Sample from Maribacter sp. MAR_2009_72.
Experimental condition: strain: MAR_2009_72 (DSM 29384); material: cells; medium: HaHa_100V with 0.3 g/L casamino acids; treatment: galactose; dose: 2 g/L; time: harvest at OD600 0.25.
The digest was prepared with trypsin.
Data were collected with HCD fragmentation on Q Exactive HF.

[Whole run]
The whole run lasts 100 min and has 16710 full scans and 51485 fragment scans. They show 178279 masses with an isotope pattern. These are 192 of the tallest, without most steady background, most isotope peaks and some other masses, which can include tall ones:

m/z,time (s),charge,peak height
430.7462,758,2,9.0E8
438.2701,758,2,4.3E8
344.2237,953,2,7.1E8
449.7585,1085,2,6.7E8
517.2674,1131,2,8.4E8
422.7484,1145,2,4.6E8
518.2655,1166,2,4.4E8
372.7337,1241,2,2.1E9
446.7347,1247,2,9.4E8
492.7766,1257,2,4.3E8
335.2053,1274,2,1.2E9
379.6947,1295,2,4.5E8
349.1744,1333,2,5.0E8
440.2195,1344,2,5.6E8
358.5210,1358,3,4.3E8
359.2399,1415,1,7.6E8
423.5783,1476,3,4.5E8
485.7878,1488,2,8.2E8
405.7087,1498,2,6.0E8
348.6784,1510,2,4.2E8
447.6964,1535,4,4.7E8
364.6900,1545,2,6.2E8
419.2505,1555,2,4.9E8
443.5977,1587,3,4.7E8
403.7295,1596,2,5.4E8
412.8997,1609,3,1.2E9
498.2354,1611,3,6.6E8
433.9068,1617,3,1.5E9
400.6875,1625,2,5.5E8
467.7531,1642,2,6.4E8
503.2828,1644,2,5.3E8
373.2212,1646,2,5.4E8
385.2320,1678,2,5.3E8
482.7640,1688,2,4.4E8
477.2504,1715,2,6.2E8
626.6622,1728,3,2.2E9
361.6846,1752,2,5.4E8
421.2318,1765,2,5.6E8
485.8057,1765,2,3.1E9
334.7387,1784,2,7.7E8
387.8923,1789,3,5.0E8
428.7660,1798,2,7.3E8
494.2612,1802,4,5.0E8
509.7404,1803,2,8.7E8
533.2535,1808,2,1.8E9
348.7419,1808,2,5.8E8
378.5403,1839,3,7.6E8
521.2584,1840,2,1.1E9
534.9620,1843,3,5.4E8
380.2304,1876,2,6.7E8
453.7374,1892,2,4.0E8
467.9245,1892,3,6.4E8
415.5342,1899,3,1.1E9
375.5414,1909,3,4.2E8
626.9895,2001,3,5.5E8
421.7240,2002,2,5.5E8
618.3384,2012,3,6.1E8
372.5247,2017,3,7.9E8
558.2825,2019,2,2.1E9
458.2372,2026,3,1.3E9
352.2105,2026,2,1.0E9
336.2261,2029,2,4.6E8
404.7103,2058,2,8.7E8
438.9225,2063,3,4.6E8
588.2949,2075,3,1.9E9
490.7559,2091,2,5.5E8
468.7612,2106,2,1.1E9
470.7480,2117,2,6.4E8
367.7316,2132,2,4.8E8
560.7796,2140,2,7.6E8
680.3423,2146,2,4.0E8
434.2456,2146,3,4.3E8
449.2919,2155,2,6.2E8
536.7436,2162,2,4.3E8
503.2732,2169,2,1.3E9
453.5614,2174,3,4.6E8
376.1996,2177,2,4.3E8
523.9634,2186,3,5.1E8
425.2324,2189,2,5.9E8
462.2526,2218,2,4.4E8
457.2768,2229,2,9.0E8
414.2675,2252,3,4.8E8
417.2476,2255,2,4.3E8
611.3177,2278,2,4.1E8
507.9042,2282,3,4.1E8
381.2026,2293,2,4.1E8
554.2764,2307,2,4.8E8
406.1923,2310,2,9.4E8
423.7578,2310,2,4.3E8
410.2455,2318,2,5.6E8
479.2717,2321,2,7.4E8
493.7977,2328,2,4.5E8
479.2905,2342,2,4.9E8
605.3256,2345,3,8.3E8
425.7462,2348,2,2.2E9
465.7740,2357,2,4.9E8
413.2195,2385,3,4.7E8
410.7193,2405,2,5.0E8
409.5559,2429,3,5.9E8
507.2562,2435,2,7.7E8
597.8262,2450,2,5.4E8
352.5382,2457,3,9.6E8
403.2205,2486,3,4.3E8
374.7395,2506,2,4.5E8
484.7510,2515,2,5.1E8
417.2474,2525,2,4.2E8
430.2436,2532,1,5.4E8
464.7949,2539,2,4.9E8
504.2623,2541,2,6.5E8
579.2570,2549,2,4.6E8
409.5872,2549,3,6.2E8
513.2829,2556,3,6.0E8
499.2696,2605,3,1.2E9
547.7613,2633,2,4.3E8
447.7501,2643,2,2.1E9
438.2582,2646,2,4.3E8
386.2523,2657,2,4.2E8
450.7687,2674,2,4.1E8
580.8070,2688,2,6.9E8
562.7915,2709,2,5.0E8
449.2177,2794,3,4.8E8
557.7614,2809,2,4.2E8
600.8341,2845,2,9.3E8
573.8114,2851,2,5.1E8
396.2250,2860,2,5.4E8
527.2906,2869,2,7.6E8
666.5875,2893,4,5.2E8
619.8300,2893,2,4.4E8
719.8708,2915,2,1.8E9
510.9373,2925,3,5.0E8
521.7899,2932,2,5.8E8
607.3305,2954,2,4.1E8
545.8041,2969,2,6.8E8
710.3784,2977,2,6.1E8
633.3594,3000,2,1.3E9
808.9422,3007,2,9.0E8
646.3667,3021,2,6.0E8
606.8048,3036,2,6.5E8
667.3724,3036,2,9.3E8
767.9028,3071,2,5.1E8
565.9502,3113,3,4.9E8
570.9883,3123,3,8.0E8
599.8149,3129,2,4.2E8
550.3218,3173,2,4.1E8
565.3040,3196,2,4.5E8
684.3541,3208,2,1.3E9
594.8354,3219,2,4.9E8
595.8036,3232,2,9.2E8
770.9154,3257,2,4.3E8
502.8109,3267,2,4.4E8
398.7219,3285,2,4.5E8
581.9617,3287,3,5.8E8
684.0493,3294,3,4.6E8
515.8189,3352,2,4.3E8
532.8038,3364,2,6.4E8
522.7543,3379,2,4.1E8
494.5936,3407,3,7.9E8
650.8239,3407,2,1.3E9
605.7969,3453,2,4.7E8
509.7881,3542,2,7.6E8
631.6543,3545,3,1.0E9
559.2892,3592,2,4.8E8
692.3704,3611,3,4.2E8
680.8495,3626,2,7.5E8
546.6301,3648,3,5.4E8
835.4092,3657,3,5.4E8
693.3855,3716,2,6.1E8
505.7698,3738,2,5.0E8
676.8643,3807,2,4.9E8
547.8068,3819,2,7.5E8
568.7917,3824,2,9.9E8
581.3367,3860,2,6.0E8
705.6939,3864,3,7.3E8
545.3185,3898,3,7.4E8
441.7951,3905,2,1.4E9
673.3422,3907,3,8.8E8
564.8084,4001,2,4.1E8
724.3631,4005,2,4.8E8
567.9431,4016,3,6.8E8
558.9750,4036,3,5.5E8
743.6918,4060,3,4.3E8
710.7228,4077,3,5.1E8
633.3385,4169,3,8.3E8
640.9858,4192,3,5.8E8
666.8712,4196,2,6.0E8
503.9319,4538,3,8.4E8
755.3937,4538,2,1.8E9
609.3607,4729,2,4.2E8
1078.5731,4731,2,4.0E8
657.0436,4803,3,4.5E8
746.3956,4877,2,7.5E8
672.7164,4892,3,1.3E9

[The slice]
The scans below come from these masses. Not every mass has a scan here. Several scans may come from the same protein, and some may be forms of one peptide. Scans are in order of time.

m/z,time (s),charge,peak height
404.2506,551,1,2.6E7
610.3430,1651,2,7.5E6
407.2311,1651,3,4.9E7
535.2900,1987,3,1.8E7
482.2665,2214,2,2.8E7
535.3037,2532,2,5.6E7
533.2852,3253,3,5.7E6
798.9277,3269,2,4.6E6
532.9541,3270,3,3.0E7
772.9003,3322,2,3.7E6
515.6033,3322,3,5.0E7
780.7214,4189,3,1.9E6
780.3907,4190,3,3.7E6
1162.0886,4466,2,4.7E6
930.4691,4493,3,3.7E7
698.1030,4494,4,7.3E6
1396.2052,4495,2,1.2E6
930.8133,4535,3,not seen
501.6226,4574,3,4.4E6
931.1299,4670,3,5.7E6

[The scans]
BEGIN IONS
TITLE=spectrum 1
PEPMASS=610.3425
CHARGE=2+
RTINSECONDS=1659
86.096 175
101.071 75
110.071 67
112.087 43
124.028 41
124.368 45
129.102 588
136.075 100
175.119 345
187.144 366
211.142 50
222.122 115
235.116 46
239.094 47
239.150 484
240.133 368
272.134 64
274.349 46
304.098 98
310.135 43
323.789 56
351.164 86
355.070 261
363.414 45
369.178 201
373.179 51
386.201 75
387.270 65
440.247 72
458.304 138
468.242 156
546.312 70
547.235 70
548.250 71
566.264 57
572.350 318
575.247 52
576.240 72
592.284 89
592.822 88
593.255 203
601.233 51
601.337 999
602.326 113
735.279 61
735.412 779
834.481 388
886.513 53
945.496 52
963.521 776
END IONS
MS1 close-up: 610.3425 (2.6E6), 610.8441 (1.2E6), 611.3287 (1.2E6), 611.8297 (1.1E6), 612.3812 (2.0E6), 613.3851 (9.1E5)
Peak identities:
601.34: prec-H2O++
735.41: y6
963.52: y8
239.15: b2-H2O
834.48: y7
240.13: b2-NH3
175.12: y1
572.35: y5
369.18: b3-NH3
86.10: imm L/I
468.24: b4-NH3
458.30: y4
136.08: imm Y
386.20: b3
101.07: a1
546.31: y9++
387.27: y3
373.18: b6-NH3++
112.09: imm R-NH3
Call: QKEVYNAVLR - 0.99
Source protein: Xaa-Pro aminopeptidase (SAMN05192545_3294, A0ABY0UWX7, Maribacter dokdonensis)

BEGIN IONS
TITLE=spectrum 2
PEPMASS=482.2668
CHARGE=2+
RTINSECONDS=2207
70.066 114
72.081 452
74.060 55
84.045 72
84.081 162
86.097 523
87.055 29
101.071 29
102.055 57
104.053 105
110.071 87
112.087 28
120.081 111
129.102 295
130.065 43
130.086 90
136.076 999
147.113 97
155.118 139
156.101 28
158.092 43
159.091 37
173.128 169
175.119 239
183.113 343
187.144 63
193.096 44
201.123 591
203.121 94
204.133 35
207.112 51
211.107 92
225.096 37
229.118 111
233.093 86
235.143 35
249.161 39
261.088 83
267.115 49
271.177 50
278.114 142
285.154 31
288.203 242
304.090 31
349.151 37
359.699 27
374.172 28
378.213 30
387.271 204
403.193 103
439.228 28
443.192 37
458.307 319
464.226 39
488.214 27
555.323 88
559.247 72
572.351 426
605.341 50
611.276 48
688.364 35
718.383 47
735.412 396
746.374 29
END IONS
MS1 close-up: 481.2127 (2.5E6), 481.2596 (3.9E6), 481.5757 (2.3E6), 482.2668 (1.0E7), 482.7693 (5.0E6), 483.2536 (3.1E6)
Against scan 1, this peptide measures about 256.15 Da lighter. The peaks in common include that scan's y1, y3, y4, y5 and y6.
Peak identities:
136.08: imm Y
201.12: a2
86.10: imm L/I
72.08: imm V
572.35: y5
735.41: y6
458.31: y4
288.20: y2
175.12: y1
387.27: y3
278.11: internal YN
229.12: b2
211.11: b2-H2O
555.32: y5-NH3
84.05: imm E-H2O
559.25: b5-H2O
102.06: a1
271.18: y2-NH3
718.38: y6-NH3
158.09: y1-NH3
349.15: internal YNA
285.15: internal NAV
87.06: imm N
374.17: b3-H2O
112.09: imm R-NH3
359.70: y6-NH3++
488.21: b4-H2O
Call: EVYNAVLR - 0.99
Source protein: Xaa-Pro aminopeptidase (SAMN05192545_3294, A0ABY0UWX7, Maribacter dokdonensis)

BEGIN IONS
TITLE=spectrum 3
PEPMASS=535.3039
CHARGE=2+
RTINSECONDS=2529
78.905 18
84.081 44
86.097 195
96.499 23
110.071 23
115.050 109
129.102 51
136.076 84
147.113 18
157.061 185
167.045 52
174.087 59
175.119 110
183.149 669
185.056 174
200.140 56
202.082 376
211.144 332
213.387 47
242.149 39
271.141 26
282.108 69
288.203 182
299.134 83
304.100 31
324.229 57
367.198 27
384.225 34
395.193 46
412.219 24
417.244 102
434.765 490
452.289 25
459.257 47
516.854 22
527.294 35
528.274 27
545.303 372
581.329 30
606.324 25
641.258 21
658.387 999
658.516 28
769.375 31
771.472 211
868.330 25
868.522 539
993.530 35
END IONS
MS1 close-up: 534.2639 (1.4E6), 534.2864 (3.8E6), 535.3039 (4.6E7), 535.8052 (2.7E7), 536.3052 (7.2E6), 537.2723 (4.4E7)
Peak identities:
658.39: y5
183.15: internal PI-CO
868.52: y7
434.77: y7++
202.08: b2
545.30: y4
211.14: internal PI
771.47: y6
86.10: imm L/I
288.20: y2
185.06: b2-NH3
175.12: y1
417.24: y3
299.13: b3
282.11: b3-NH3
174.09: a2
324.23: internal PIL
395.19: b4-NH3
242.15: internal LQ
527.29: y4-H2O
384.23: a4
581.33: internal PILQE
528.27: y4-NH3
271.14: a3
452.29: internal PILQ
412.22: b4
Call: SNPILQEIR - 0.99
Source protein: Xaa-Pro aminopeptidase (SAMN05192545_3294, A0ABY0UWX7, Maribacter dokdonensis)

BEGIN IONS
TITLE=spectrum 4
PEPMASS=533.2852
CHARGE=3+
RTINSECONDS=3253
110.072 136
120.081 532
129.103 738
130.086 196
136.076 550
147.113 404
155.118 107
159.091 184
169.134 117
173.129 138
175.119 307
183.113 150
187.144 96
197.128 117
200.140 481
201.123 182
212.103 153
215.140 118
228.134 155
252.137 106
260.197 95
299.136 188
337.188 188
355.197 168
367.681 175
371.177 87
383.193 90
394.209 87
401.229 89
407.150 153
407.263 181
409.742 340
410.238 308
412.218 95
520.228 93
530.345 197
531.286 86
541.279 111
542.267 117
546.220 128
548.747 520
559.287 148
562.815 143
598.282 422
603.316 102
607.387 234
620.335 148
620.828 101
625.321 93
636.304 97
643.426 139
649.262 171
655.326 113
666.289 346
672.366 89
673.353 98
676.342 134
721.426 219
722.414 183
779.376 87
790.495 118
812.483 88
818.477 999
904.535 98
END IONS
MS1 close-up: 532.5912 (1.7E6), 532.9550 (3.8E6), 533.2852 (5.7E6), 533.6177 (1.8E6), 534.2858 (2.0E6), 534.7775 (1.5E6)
Peak identities:
818.48: y7
129.10: y1-H2O
136.08: imm Y
120.08: imm F
147.11: y1
666.29: b5
409.74: y7++
607.39: y5
721.43: y6
130.09: y1-NH3
299.14: internal PNS
407.26: y3
649.26: b5-NH3
212.10: b3++
559.29: internal PNSLF
260.20: y2
412.22: internal IPNS
520.23: b4-H2O
401.23: y7-NH3++
779.38: b6
Call: MKYDQIPNSLFIK as its M+1 isotope - 0.99
Source protein: Xaa-Pro aminopeptidase (SAMN05192545_3294, A0ABY0UWX7, Maribacter dokdonensis)

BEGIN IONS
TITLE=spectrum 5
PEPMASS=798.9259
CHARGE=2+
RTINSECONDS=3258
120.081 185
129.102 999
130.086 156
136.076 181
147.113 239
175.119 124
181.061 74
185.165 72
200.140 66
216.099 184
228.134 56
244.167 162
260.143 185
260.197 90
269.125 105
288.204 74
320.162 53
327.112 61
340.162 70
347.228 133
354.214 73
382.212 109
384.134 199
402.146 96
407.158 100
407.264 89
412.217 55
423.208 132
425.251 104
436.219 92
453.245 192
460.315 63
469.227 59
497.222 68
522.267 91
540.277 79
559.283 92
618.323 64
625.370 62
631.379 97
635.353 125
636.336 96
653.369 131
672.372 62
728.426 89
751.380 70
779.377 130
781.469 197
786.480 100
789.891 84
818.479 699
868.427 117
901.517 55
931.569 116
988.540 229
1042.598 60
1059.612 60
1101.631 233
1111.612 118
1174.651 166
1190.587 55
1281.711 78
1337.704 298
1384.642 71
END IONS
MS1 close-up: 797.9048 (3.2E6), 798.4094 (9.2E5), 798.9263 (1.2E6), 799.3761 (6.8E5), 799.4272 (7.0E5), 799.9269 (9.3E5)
Peak identities:
129.10: y1-H2O
818.48: y7
1337.70: y11
147.11: y1
453.25: internal QIPN
260.14: b2
120.08: imm F
136.08: imm Y
1174.65: y10
130.09: y1-NH3
423.21: b3
779.38: b6
931.57: y8
407.16: internal YDQ
260.20: y2
407.26: y3
751.38: a6
672.37: internal PNSLFI
1042.60: y9-NH3
1059.61: y9
412.22: internal IPNS
1190.59: b10
Call: MKYDQIPNSLFIK - 0.99
Source protein: Xaa-Pro aminopeptidase (SAMN05192545_3294, A0ABY0UWX7, Maribacter dokdonensis)

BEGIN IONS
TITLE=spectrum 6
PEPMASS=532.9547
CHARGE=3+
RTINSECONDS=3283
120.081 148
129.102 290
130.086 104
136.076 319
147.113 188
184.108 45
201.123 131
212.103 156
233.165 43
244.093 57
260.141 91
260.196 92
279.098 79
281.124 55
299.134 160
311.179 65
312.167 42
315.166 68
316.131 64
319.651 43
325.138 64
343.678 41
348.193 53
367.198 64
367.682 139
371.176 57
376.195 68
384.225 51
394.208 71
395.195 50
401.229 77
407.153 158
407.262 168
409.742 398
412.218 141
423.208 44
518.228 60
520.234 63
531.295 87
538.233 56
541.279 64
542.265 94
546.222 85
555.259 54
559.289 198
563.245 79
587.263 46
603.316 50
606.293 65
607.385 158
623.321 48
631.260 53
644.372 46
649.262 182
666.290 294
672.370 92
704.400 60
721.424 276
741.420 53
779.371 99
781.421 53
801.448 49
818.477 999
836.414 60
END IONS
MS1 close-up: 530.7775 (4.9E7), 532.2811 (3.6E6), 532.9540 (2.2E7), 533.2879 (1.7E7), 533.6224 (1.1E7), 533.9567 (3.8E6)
The same neutral mass as scan 5, at another charge and at about the same time. Shared peaks include that scan's b2, b3, b6, y1, y2, y3 and y7.
Peak identities:
818.48: y7
409.74: y7++
136.08: imm Y
666.29: b5
129.10: y1-H2O
721.42: y6
559.29: internal PNSLF
147.11: y1
649.26: b5-NH3
407.26: y3
299.13: internal PNS
607.39: y5
407.15: internal YDQ
212.10: b3++
120.08: imm F
412.22: internal IPNS
201.12: internal SL
130.09: y1-NH3
779.37: b6
260.20: y2
672.37: internal PNSLFI
260.14: b2
279.10: internal YD
401.23: y7-NH3++
315.17: internal NSL
325.14: b5-NH3++
704.40: y6-NH3
244.09: internal DQ
538.23: b4
281.12: internal PNS-H2O
348.19: internal SLF
801.45: y7-NH3
423.21: b3
Call: MKYDQIPNSLFIK - 0.99
Source protein: Xaa-Pro aminopeptidase (SAMN05192545_3294, A0ABY0UWX7, Maribacter dokdonensis)

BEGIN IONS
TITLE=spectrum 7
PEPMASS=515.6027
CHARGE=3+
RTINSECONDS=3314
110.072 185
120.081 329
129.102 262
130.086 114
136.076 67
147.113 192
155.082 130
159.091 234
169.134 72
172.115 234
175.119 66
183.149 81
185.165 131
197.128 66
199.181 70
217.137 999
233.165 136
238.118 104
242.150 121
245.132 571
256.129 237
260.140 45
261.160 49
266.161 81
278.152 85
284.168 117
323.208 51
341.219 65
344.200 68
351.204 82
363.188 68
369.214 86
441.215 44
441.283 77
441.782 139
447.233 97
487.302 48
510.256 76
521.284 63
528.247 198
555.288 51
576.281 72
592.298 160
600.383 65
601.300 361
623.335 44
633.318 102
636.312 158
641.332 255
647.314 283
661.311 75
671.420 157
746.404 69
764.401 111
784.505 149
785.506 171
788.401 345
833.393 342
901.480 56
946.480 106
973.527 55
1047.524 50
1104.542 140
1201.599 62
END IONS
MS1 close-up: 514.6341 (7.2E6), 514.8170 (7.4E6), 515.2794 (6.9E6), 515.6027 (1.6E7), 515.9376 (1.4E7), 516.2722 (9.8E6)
Peak identities:
217.14: a2
245.13: b2
601.30: y10++
833.39: y6
647.31: y5
129.10: y1-H2O
256.13: internal PGT
159.09: imm W
147.11: y1
110.07: imm H
592.30: y10-H2O++
1104.54: y9
155.08: internal PG
284.17: y2
130.09: y1-NH3
946.48: y7
238.12: internal PGT-H2O
447.23: y3
369.21: internal PGTL
266.16: y2-H2O
576.28: y4
169.13: internal VP-CO
344.20: b3
136.08: imm Y
197.13: internal VP
1201.60: y10
555.29: internal PGTLW
1047.52: y8
Call: MLVPGTLWAEYHK - 0.99
Source protein: Xaa-Pro aminopeptidase (SAMN05192545_3294, A0ABY0UWX7, Maribacter dokdonensis)

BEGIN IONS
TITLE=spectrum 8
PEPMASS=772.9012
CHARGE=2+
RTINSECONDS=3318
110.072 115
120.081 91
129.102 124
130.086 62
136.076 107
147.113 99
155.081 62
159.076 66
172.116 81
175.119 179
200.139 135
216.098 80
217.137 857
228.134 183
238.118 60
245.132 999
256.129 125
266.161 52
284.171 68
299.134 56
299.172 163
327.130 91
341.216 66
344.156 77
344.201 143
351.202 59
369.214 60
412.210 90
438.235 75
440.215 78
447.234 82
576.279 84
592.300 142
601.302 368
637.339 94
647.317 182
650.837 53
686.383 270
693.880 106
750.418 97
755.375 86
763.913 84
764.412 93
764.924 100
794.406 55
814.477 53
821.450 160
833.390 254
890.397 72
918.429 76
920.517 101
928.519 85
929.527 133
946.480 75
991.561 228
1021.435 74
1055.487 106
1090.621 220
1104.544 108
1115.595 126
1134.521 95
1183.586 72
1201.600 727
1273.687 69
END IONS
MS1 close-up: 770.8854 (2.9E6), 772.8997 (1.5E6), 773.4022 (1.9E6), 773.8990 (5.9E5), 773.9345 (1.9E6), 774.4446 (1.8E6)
Same neutral mass as scan 7, at another charge and at about the same time. The peaks in common include that scan's y3, y4, y5, y6, y7, y9, y10 and y10++.
Peak identities:
245.13: b2
217.14: a2
1201.60: y10
601.30: y10++
833.39: y6
647.32: y5
344.20: b3
592.30: y10-H2O++
256.13: internal PGT
129.10: y1-H2O
110.07: imm H
1104.54: y9
136.08: imm Y
147.11: y1
576.28: y4
447.23: y3
946.48: y7
1183.59: y10-H2O
284.17: y2
159.08: internal GT
130.09: y1-NH3
155.08: internal PG
238.12: internal PGT-H2O
369.21: internal PGTL
650.84: y11++
266.16: y2-H2O
Call: MLVPGTLWAEYHK - 0.99
Source protein: Xaa-Pro aminopeptidase (SAMN05192545_3294, A0ABY0UWX7, Maribacter dokdonensis)

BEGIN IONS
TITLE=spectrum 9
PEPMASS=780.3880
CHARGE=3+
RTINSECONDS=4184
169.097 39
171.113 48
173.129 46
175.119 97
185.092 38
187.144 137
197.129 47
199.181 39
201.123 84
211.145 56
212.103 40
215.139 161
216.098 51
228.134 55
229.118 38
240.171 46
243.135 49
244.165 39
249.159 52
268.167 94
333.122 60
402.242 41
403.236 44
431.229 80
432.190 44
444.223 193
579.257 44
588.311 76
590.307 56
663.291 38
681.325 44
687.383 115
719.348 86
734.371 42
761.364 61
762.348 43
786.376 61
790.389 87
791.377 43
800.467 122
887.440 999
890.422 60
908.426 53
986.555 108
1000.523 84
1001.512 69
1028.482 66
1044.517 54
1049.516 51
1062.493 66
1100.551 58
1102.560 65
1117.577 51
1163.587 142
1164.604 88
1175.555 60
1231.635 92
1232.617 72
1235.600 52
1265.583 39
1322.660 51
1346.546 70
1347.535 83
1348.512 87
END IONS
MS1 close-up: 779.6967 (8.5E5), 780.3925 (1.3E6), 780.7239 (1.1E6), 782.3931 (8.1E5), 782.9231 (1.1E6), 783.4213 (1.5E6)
Peak identities:
887.44: y8
444.22: y8++
1163.59: y10
175.12: y1
268.17: internal PGI
790.39: y7
719.35: y6
201.12: internal TV
1000.52: y9
431.23: internal PGIY
1062.49: b10
761.36: b7-H2O
333.12: b3
211.15: internal IP
590.31: y5
908.43: b8
171.11: internal GI
173.13: internal TV-CO
579.26: b5
432.19: b4
762.35: b7-NH3
169.10: internal PA
229.12: internal VE
Call: ANM(ox)VFTVEPGIYIPAENMGIR as its M+1 isotope - 0.99
Source protein: Xaa-Pro aminopeptidase (SAMN05192545_3294, A0ABY0UWX7, Maribacter dokdonensis)

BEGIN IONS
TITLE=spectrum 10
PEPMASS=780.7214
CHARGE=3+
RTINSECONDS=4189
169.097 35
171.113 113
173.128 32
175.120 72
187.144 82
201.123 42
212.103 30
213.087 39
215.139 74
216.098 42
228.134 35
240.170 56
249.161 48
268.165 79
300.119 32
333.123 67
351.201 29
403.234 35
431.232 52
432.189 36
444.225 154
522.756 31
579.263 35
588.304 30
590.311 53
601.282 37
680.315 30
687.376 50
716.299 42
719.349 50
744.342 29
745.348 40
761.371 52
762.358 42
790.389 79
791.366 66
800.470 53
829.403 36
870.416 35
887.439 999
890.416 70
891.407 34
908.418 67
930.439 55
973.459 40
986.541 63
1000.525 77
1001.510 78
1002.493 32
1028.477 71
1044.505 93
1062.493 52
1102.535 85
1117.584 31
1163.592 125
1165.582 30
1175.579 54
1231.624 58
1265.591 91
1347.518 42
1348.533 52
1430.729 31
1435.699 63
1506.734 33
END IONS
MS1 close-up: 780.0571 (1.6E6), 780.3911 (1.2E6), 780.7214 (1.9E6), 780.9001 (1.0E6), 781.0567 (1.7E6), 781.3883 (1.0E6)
Peak identities:
887.44: y8
444.23: y8++
1163.59: y10
171.11: internal GI
790.39: y7
268.17: internal PGI
1000.53: y9
175.12: y1
890.42: b8-H2O
908.42: b8
333.12: b3
1175.58: b11
590.31: y5
1062.49: b10
431.23: internal PGIY
761.37: b7-H2O
719.35: y6
201.12: internal TV
762.36: b7-NH3
432.19: b4
169.10: internal PA
870.42: y8-NH3
579.26: b5
173.13: internal TV-CO
1430.73: y13
680.32: b6
Call: ANM(ox)VFTVEPGIYIPAENMGIR as its M+2 isotope - 0.99
Source protein: Xaa-Pro aminopeptidase (SAMN05192545_3294, A0ABY0UWX7, Maribacter dokdonensis)

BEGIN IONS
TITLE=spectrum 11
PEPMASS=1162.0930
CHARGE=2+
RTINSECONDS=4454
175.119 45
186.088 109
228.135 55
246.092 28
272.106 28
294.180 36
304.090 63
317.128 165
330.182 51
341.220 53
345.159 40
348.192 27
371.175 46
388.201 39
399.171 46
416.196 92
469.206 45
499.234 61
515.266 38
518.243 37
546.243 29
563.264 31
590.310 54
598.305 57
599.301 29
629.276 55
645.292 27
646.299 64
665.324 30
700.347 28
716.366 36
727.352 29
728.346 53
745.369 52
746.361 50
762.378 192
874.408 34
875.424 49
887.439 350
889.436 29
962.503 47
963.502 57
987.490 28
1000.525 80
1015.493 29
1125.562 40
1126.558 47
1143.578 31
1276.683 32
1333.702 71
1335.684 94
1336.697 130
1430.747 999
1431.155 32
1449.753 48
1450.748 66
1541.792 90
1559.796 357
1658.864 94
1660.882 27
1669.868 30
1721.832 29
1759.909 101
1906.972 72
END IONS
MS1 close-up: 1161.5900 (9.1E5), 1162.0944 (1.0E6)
Peak identities:
1430.75: y13
1559.80: y14
887.44: y8
317.13: b3
186.09: b2
1759.91: y16
1658.86: y15
416.20: b4
1541.79: y14-H2O
1000.53: y9
1906.97: y17
1333.70: y12
646.30: b6-H2O
590.31: y5
745.37: b7-H2O
330.18: internal VFT-H2O
746.36: b7-NH3
399.17: b4-NH3
175.12: y1
345.16: internal NMV
388.20: a4
874.41: b8-H2O
1276.68: y11
563.26: b5
546.24: b5-NH3
246.09: internal NM
348.19: internal VFT
Call: ANMVFTVEPGIYIPAENMGIR as its M+1 isotope - 0.99
Source protein: Xaa-Pro aminopeptidase (SAMN05192545_3294, A0ABY0UWX7, Maribacter dokdonensis)

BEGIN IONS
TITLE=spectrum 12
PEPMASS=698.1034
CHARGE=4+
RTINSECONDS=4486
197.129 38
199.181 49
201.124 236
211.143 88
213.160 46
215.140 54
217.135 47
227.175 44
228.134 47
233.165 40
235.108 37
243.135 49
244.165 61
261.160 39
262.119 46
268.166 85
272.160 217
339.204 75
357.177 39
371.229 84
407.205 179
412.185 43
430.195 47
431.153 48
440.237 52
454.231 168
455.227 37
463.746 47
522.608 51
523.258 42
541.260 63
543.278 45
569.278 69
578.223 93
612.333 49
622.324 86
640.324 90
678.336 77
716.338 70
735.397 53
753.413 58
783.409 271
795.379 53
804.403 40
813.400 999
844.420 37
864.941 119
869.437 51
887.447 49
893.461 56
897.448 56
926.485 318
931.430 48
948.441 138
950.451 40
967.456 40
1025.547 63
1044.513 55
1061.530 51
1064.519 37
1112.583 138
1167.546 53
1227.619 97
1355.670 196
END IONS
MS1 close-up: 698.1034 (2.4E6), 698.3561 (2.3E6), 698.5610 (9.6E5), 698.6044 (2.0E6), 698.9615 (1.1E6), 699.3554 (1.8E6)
Peak identities:
813.40: y6
926.49: y7
783.41: y14++
201.12: b2
272.16: b3
1355.67: y12
407.21: y6++
454.23: internal PIGAD
948.44: b9
1112.58: y9
864.94: y15++
1227.62: y10
211.14: internal PI
268.17: internal PIG
371.23: b4
678.34: y12++
339.20: internal PIGA
716.34: y5
569.28: y4
541.26: internal PIGADS
1025.55: y8
244.17: a3
1044.51: b10-NH3
440.24: y3
1061.53: b10
522.61: y14+++
431.15: internal NSND
430.20: internal SNDI
463.75: y7++
262.12: internal FN
213.16: internal VL
357.18: internal IGAD
455.23: y7-NH3++
Call: SIAVFNSNDIYPIGADSVLPFEQHR - 0.99
Source protein: Xaa-Pro aminopeptidase (SAMN05192545_3294, A0ABY0UWX7, Maribacter dokdonensis)

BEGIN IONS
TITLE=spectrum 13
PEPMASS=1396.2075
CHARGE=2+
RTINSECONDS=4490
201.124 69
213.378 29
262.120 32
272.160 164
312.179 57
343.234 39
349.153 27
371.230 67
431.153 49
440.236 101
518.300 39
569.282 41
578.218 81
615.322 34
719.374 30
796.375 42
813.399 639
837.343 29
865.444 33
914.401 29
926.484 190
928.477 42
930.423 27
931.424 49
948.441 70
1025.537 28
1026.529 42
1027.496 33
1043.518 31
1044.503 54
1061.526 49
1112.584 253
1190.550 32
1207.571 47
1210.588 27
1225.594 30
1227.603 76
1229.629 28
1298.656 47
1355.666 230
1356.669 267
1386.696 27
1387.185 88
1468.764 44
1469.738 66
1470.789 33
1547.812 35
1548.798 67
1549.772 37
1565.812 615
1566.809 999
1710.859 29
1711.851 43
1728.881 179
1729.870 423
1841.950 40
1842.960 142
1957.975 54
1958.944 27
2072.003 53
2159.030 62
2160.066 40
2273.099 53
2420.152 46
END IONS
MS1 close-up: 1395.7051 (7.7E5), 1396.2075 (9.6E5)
Peak identities:
1566.81: y14 isotope
813.40: y6
1565.81: y14
1729.87: y15 isotope
1356.67: y12 isotope
1112.58: y9
1355.67: y12
926.48: y7
1728.88: y15
272.16: b3
1842.96: y16 isotope
440.24: y3
1227.60: y10
948.44: b9
201.12: b2
371.23: b4
1548.80: y14-NH3
312.18: y2
1044.50: b10-NH3
931.42: b9-NH3
1061.53: b10
431.15: internal NSND
1298.66: y11
1207.57: b11-NH3
1468.76: y13
1711.85: y15-NH3
796.38: y6-NH3
569.28: y4
1841.95: y16
343.23: a4
518.30: b5
1547.81: y14-H2O
615.32: b6-NH3
1027.50: y18-NH3++
262.12: internal FN
1043.52: b10-H2O
719.37: b7
1710.86: y15-H2O
1025.54: y8
1386.70: prec-NH3++
349.15: internal FNS
930.42: b9-H2O
1210.59: y10-NH3
Call: SIAVFNSNDIYPIGADSVLPFEQHR as its M+2 isotope - 0.98
Source protein: Xaa-Pro aminopeptidase (SAMN05192545_3294, A0ABY0UWX7, Maribacter dokdonensis)

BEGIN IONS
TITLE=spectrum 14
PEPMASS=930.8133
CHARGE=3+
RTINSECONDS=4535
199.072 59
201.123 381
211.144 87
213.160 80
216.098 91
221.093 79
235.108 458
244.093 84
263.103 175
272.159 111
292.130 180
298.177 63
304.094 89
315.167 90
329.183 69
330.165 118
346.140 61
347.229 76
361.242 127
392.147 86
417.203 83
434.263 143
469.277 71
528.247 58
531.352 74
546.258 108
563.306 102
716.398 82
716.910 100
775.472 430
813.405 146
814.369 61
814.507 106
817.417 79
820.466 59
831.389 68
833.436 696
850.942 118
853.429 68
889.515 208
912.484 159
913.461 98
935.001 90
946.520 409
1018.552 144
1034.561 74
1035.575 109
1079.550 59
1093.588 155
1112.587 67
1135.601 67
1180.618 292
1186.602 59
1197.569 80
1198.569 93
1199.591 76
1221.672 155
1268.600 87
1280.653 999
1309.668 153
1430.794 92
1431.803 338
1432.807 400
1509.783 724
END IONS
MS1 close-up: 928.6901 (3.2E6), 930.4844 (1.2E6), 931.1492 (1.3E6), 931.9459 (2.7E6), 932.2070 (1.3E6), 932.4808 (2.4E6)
Peak identities:
1280.65: y11-H2O
201.12: b2
912.48: y16-H2O++
813.41: y6
272.16: b3
1112.59: y9
1079.55: y19++
Call: SIAVFNSNDIYPIGADSVLPFEQHR as its M+1 isotope - 0.25
Source protein: Xaa-Pro aminopeptidase (SAMN05192545_3294, A0ABY0UWX7, Maribacter dokdonensis), if the peptide is right

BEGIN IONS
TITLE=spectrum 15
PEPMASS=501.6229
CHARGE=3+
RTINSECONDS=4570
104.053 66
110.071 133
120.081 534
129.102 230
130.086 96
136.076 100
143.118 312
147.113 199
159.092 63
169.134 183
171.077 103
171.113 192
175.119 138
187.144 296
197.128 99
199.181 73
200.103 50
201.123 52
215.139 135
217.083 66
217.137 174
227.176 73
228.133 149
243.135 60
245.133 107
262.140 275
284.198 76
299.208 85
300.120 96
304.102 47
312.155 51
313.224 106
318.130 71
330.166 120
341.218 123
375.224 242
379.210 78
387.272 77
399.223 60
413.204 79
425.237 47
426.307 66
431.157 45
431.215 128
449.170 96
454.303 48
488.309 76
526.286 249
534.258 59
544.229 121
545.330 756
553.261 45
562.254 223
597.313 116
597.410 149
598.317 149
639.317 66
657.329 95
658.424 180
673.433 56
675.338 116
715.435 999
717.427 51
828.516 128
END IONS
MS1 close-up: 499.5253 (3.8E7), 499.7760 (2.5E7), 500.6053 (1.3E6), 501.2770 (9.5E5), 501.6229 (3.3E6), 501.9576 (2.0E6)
Peak identities:
715.44: y7
545.33: y5
262.14: y2
375.22: y3
129.10: y1-H2O
562.25: b5
147.11: y1
217.14: a2
228.13: internal GLG
431.22: internal TSEL
828.52: y8
341.22: internal LGLG
330.17: internal SEL
675.34: b6
245.13: b2
300.12: internal TSE-H2O
449.17: internal MTSE
130.09: y1-NH3
657.33: b6-H2O
284.20: internal LLG
488.31: y4
318.13: internal TSE
104.05: imm M
399.22: internal GLLD
534.26: a5
312.16: internal SEL-H2O
Call: IMTSELLGLGLLDK - 0.70; or LMTSELLGLGLLDK - 0.25
These differ only by I and L, which have the same mass.
Source protein: Xaa-Pro aminopeptidase (SAMN05192545_3294, A0ABY0UWX7, Maribacter dokdonensis)

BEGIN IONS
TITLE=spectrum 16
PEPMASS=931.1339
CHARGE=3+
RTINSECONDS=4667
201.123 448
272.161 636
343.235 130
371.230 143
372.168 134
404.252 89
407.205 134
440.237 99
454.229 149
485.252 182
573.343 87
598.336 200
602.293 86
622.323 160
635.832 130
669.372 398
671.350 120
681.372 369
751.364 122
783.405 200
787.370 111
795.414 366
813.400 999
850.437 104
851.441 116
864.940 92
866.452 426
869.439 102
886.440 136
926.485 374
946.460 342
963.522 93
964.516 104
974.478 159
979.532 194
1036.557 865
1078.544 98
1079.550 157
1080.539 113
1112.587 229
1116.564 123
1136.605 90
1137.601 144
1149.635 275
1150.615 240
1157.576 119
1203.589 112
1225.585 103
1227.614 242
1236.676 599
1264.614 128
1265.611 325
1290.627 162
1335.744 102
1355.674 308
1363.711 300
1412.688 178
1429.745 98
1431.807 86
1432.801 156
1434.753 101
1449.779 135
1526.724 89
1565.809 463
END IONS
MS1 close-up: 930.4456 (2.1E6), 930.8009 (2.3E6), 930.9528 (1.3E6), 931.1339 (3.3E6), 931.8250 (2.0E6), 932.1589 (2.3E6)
Peak identities:
813.40: y6
272.16: b3
1565.81: y14
201.12: b2
926.49: y7
1355.67: y12
1227.61: y10
1112.59: y9
783.41: y14++
454.23: internal PIGAD
371.23: b4
407.21: y6++
343.24: a4
440.24: y3
864.94: y15++
Call: SIAVFNSNDIYPIGADSVLPFEQHR as its M+2 isotope - 0.50; or SIAVFN(deam)SNDIYPIGADSVLPFEQHR as its M+1 isotope - 0.40; or SIAVFNSN(deam)DIYPIGADSVLPFEQHR as its M+1 isotope - 0.10
Deamidation and a 13C precursor both add about 1 Da.
Source protein: Xaa-Pro aminopeptidase (SAMN05192545_3294, A0ABY0UWX7, Maribacter dokdonensis)

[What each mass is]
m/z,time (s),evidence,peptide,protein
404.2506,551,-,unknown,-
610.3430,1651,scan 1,QKEVYNAVLR,Xaa-Pro aminopeptidase (A0ABY0UWX7)
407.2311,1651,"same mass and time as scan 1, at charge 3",QKEVYNAVLR,Xaa-Pro aminopeptidase (A0ABY0UWX7)
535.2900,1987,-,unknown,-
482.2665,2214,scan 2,EVYNAVLR,Xaa-Pro aminopeptidase (A0ABY0UWX7)
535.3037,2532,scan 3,SNPILQEIR,Xaa-Pro aminopeptidase (A0ABY0UWX7)
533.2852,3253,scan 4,MKYDQIPNSLFIK as its M+1 isotope,Xaa-Pro aminopeptidase (A0ABY0UWX7)
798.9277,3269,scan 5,MKYDQIPNSLFIK,Xaa-Pro aminopeptidase (A0ABY0UWX7)
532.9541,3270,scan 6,MKYDQIPNSLFIK,Xaa-Pro aminopeptidase (A0ABY0UWX7)
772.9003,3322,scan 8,MLVPGTLWAEYHK,Xaa-Pro aminopeptidase (A0ABY0UWX7)
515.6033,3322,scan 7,MLVPGTLWAEYHK,Xaa-Pro aminopeptidase (A0ABY0UWX7)
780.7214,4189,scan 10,ANM(ox)VFTVEPGIYIPAENMGIR as its M+2 isotope,Xaa-Pro aminopeptidase (A0ABY0UWX7)
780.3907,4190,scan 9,ANM(ox)VFTVEPGIYIPAENMGIR as its M+1 isotope,Xaa-Pro aminopeptidase (A0ABY0UWX7)
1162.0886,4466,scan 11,ANMVFTVEPGIYIPAENMGIR as its M+1 isotope,Xaa-Pro aminopeptidase (A0ABY0UWX7)
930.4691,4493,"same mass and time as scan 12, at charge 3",SIAVFNSNDIYPIGADSVLPFEQHR,Xaa-Pro aminopeptidase (A0ABY0UWX7)
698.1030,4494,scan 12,SIAVFNSNDIYPIGADSVLPFEQHR,Xaa-Pro aminopeptidase (A0ABY0UWX7)
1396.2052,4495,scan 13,SIAVFNSNDIYPIGADSVLPFEQHR as its M+2 isotope,Xaa-Pro aminopeptidase (A0ABY0UWX7)
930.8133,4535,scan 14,SIAVFNSNDIYPIGADSVLPFEQHR as its M+1 isotope (only a guess),"Xaa-Pro aminopeptidase (A0ABY0UWX7), if the peptide is right"
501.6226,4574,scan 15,IMTSELLGLGLLDK (I or L uncertain),Xaa-Pro aminopeptidase (A0ABY0UWX7)
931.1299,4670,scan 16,SIAVFNSNDIYPIGADSVLPFEQHR as its M+2 isotope (uncertain),Xaa-Pro aminopeptidase (A0ABY0UWX7)

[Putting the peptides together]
- Scans 1, 2, 3, 4, 5, 6, 7, 8, 9, 10, 11, 12, 13, 15 and 16: 8 peptides of Xaa-Pro aminopeptidase (SAMN05192545_3294, A0ABY0UWX7, Maribacter dokdonensis). These scans cover residues 21-33, 46-70, 188-196, 309-318, 326-338, 343-356 and 397-417 of its 450 residues. Scan 14 may belong here too.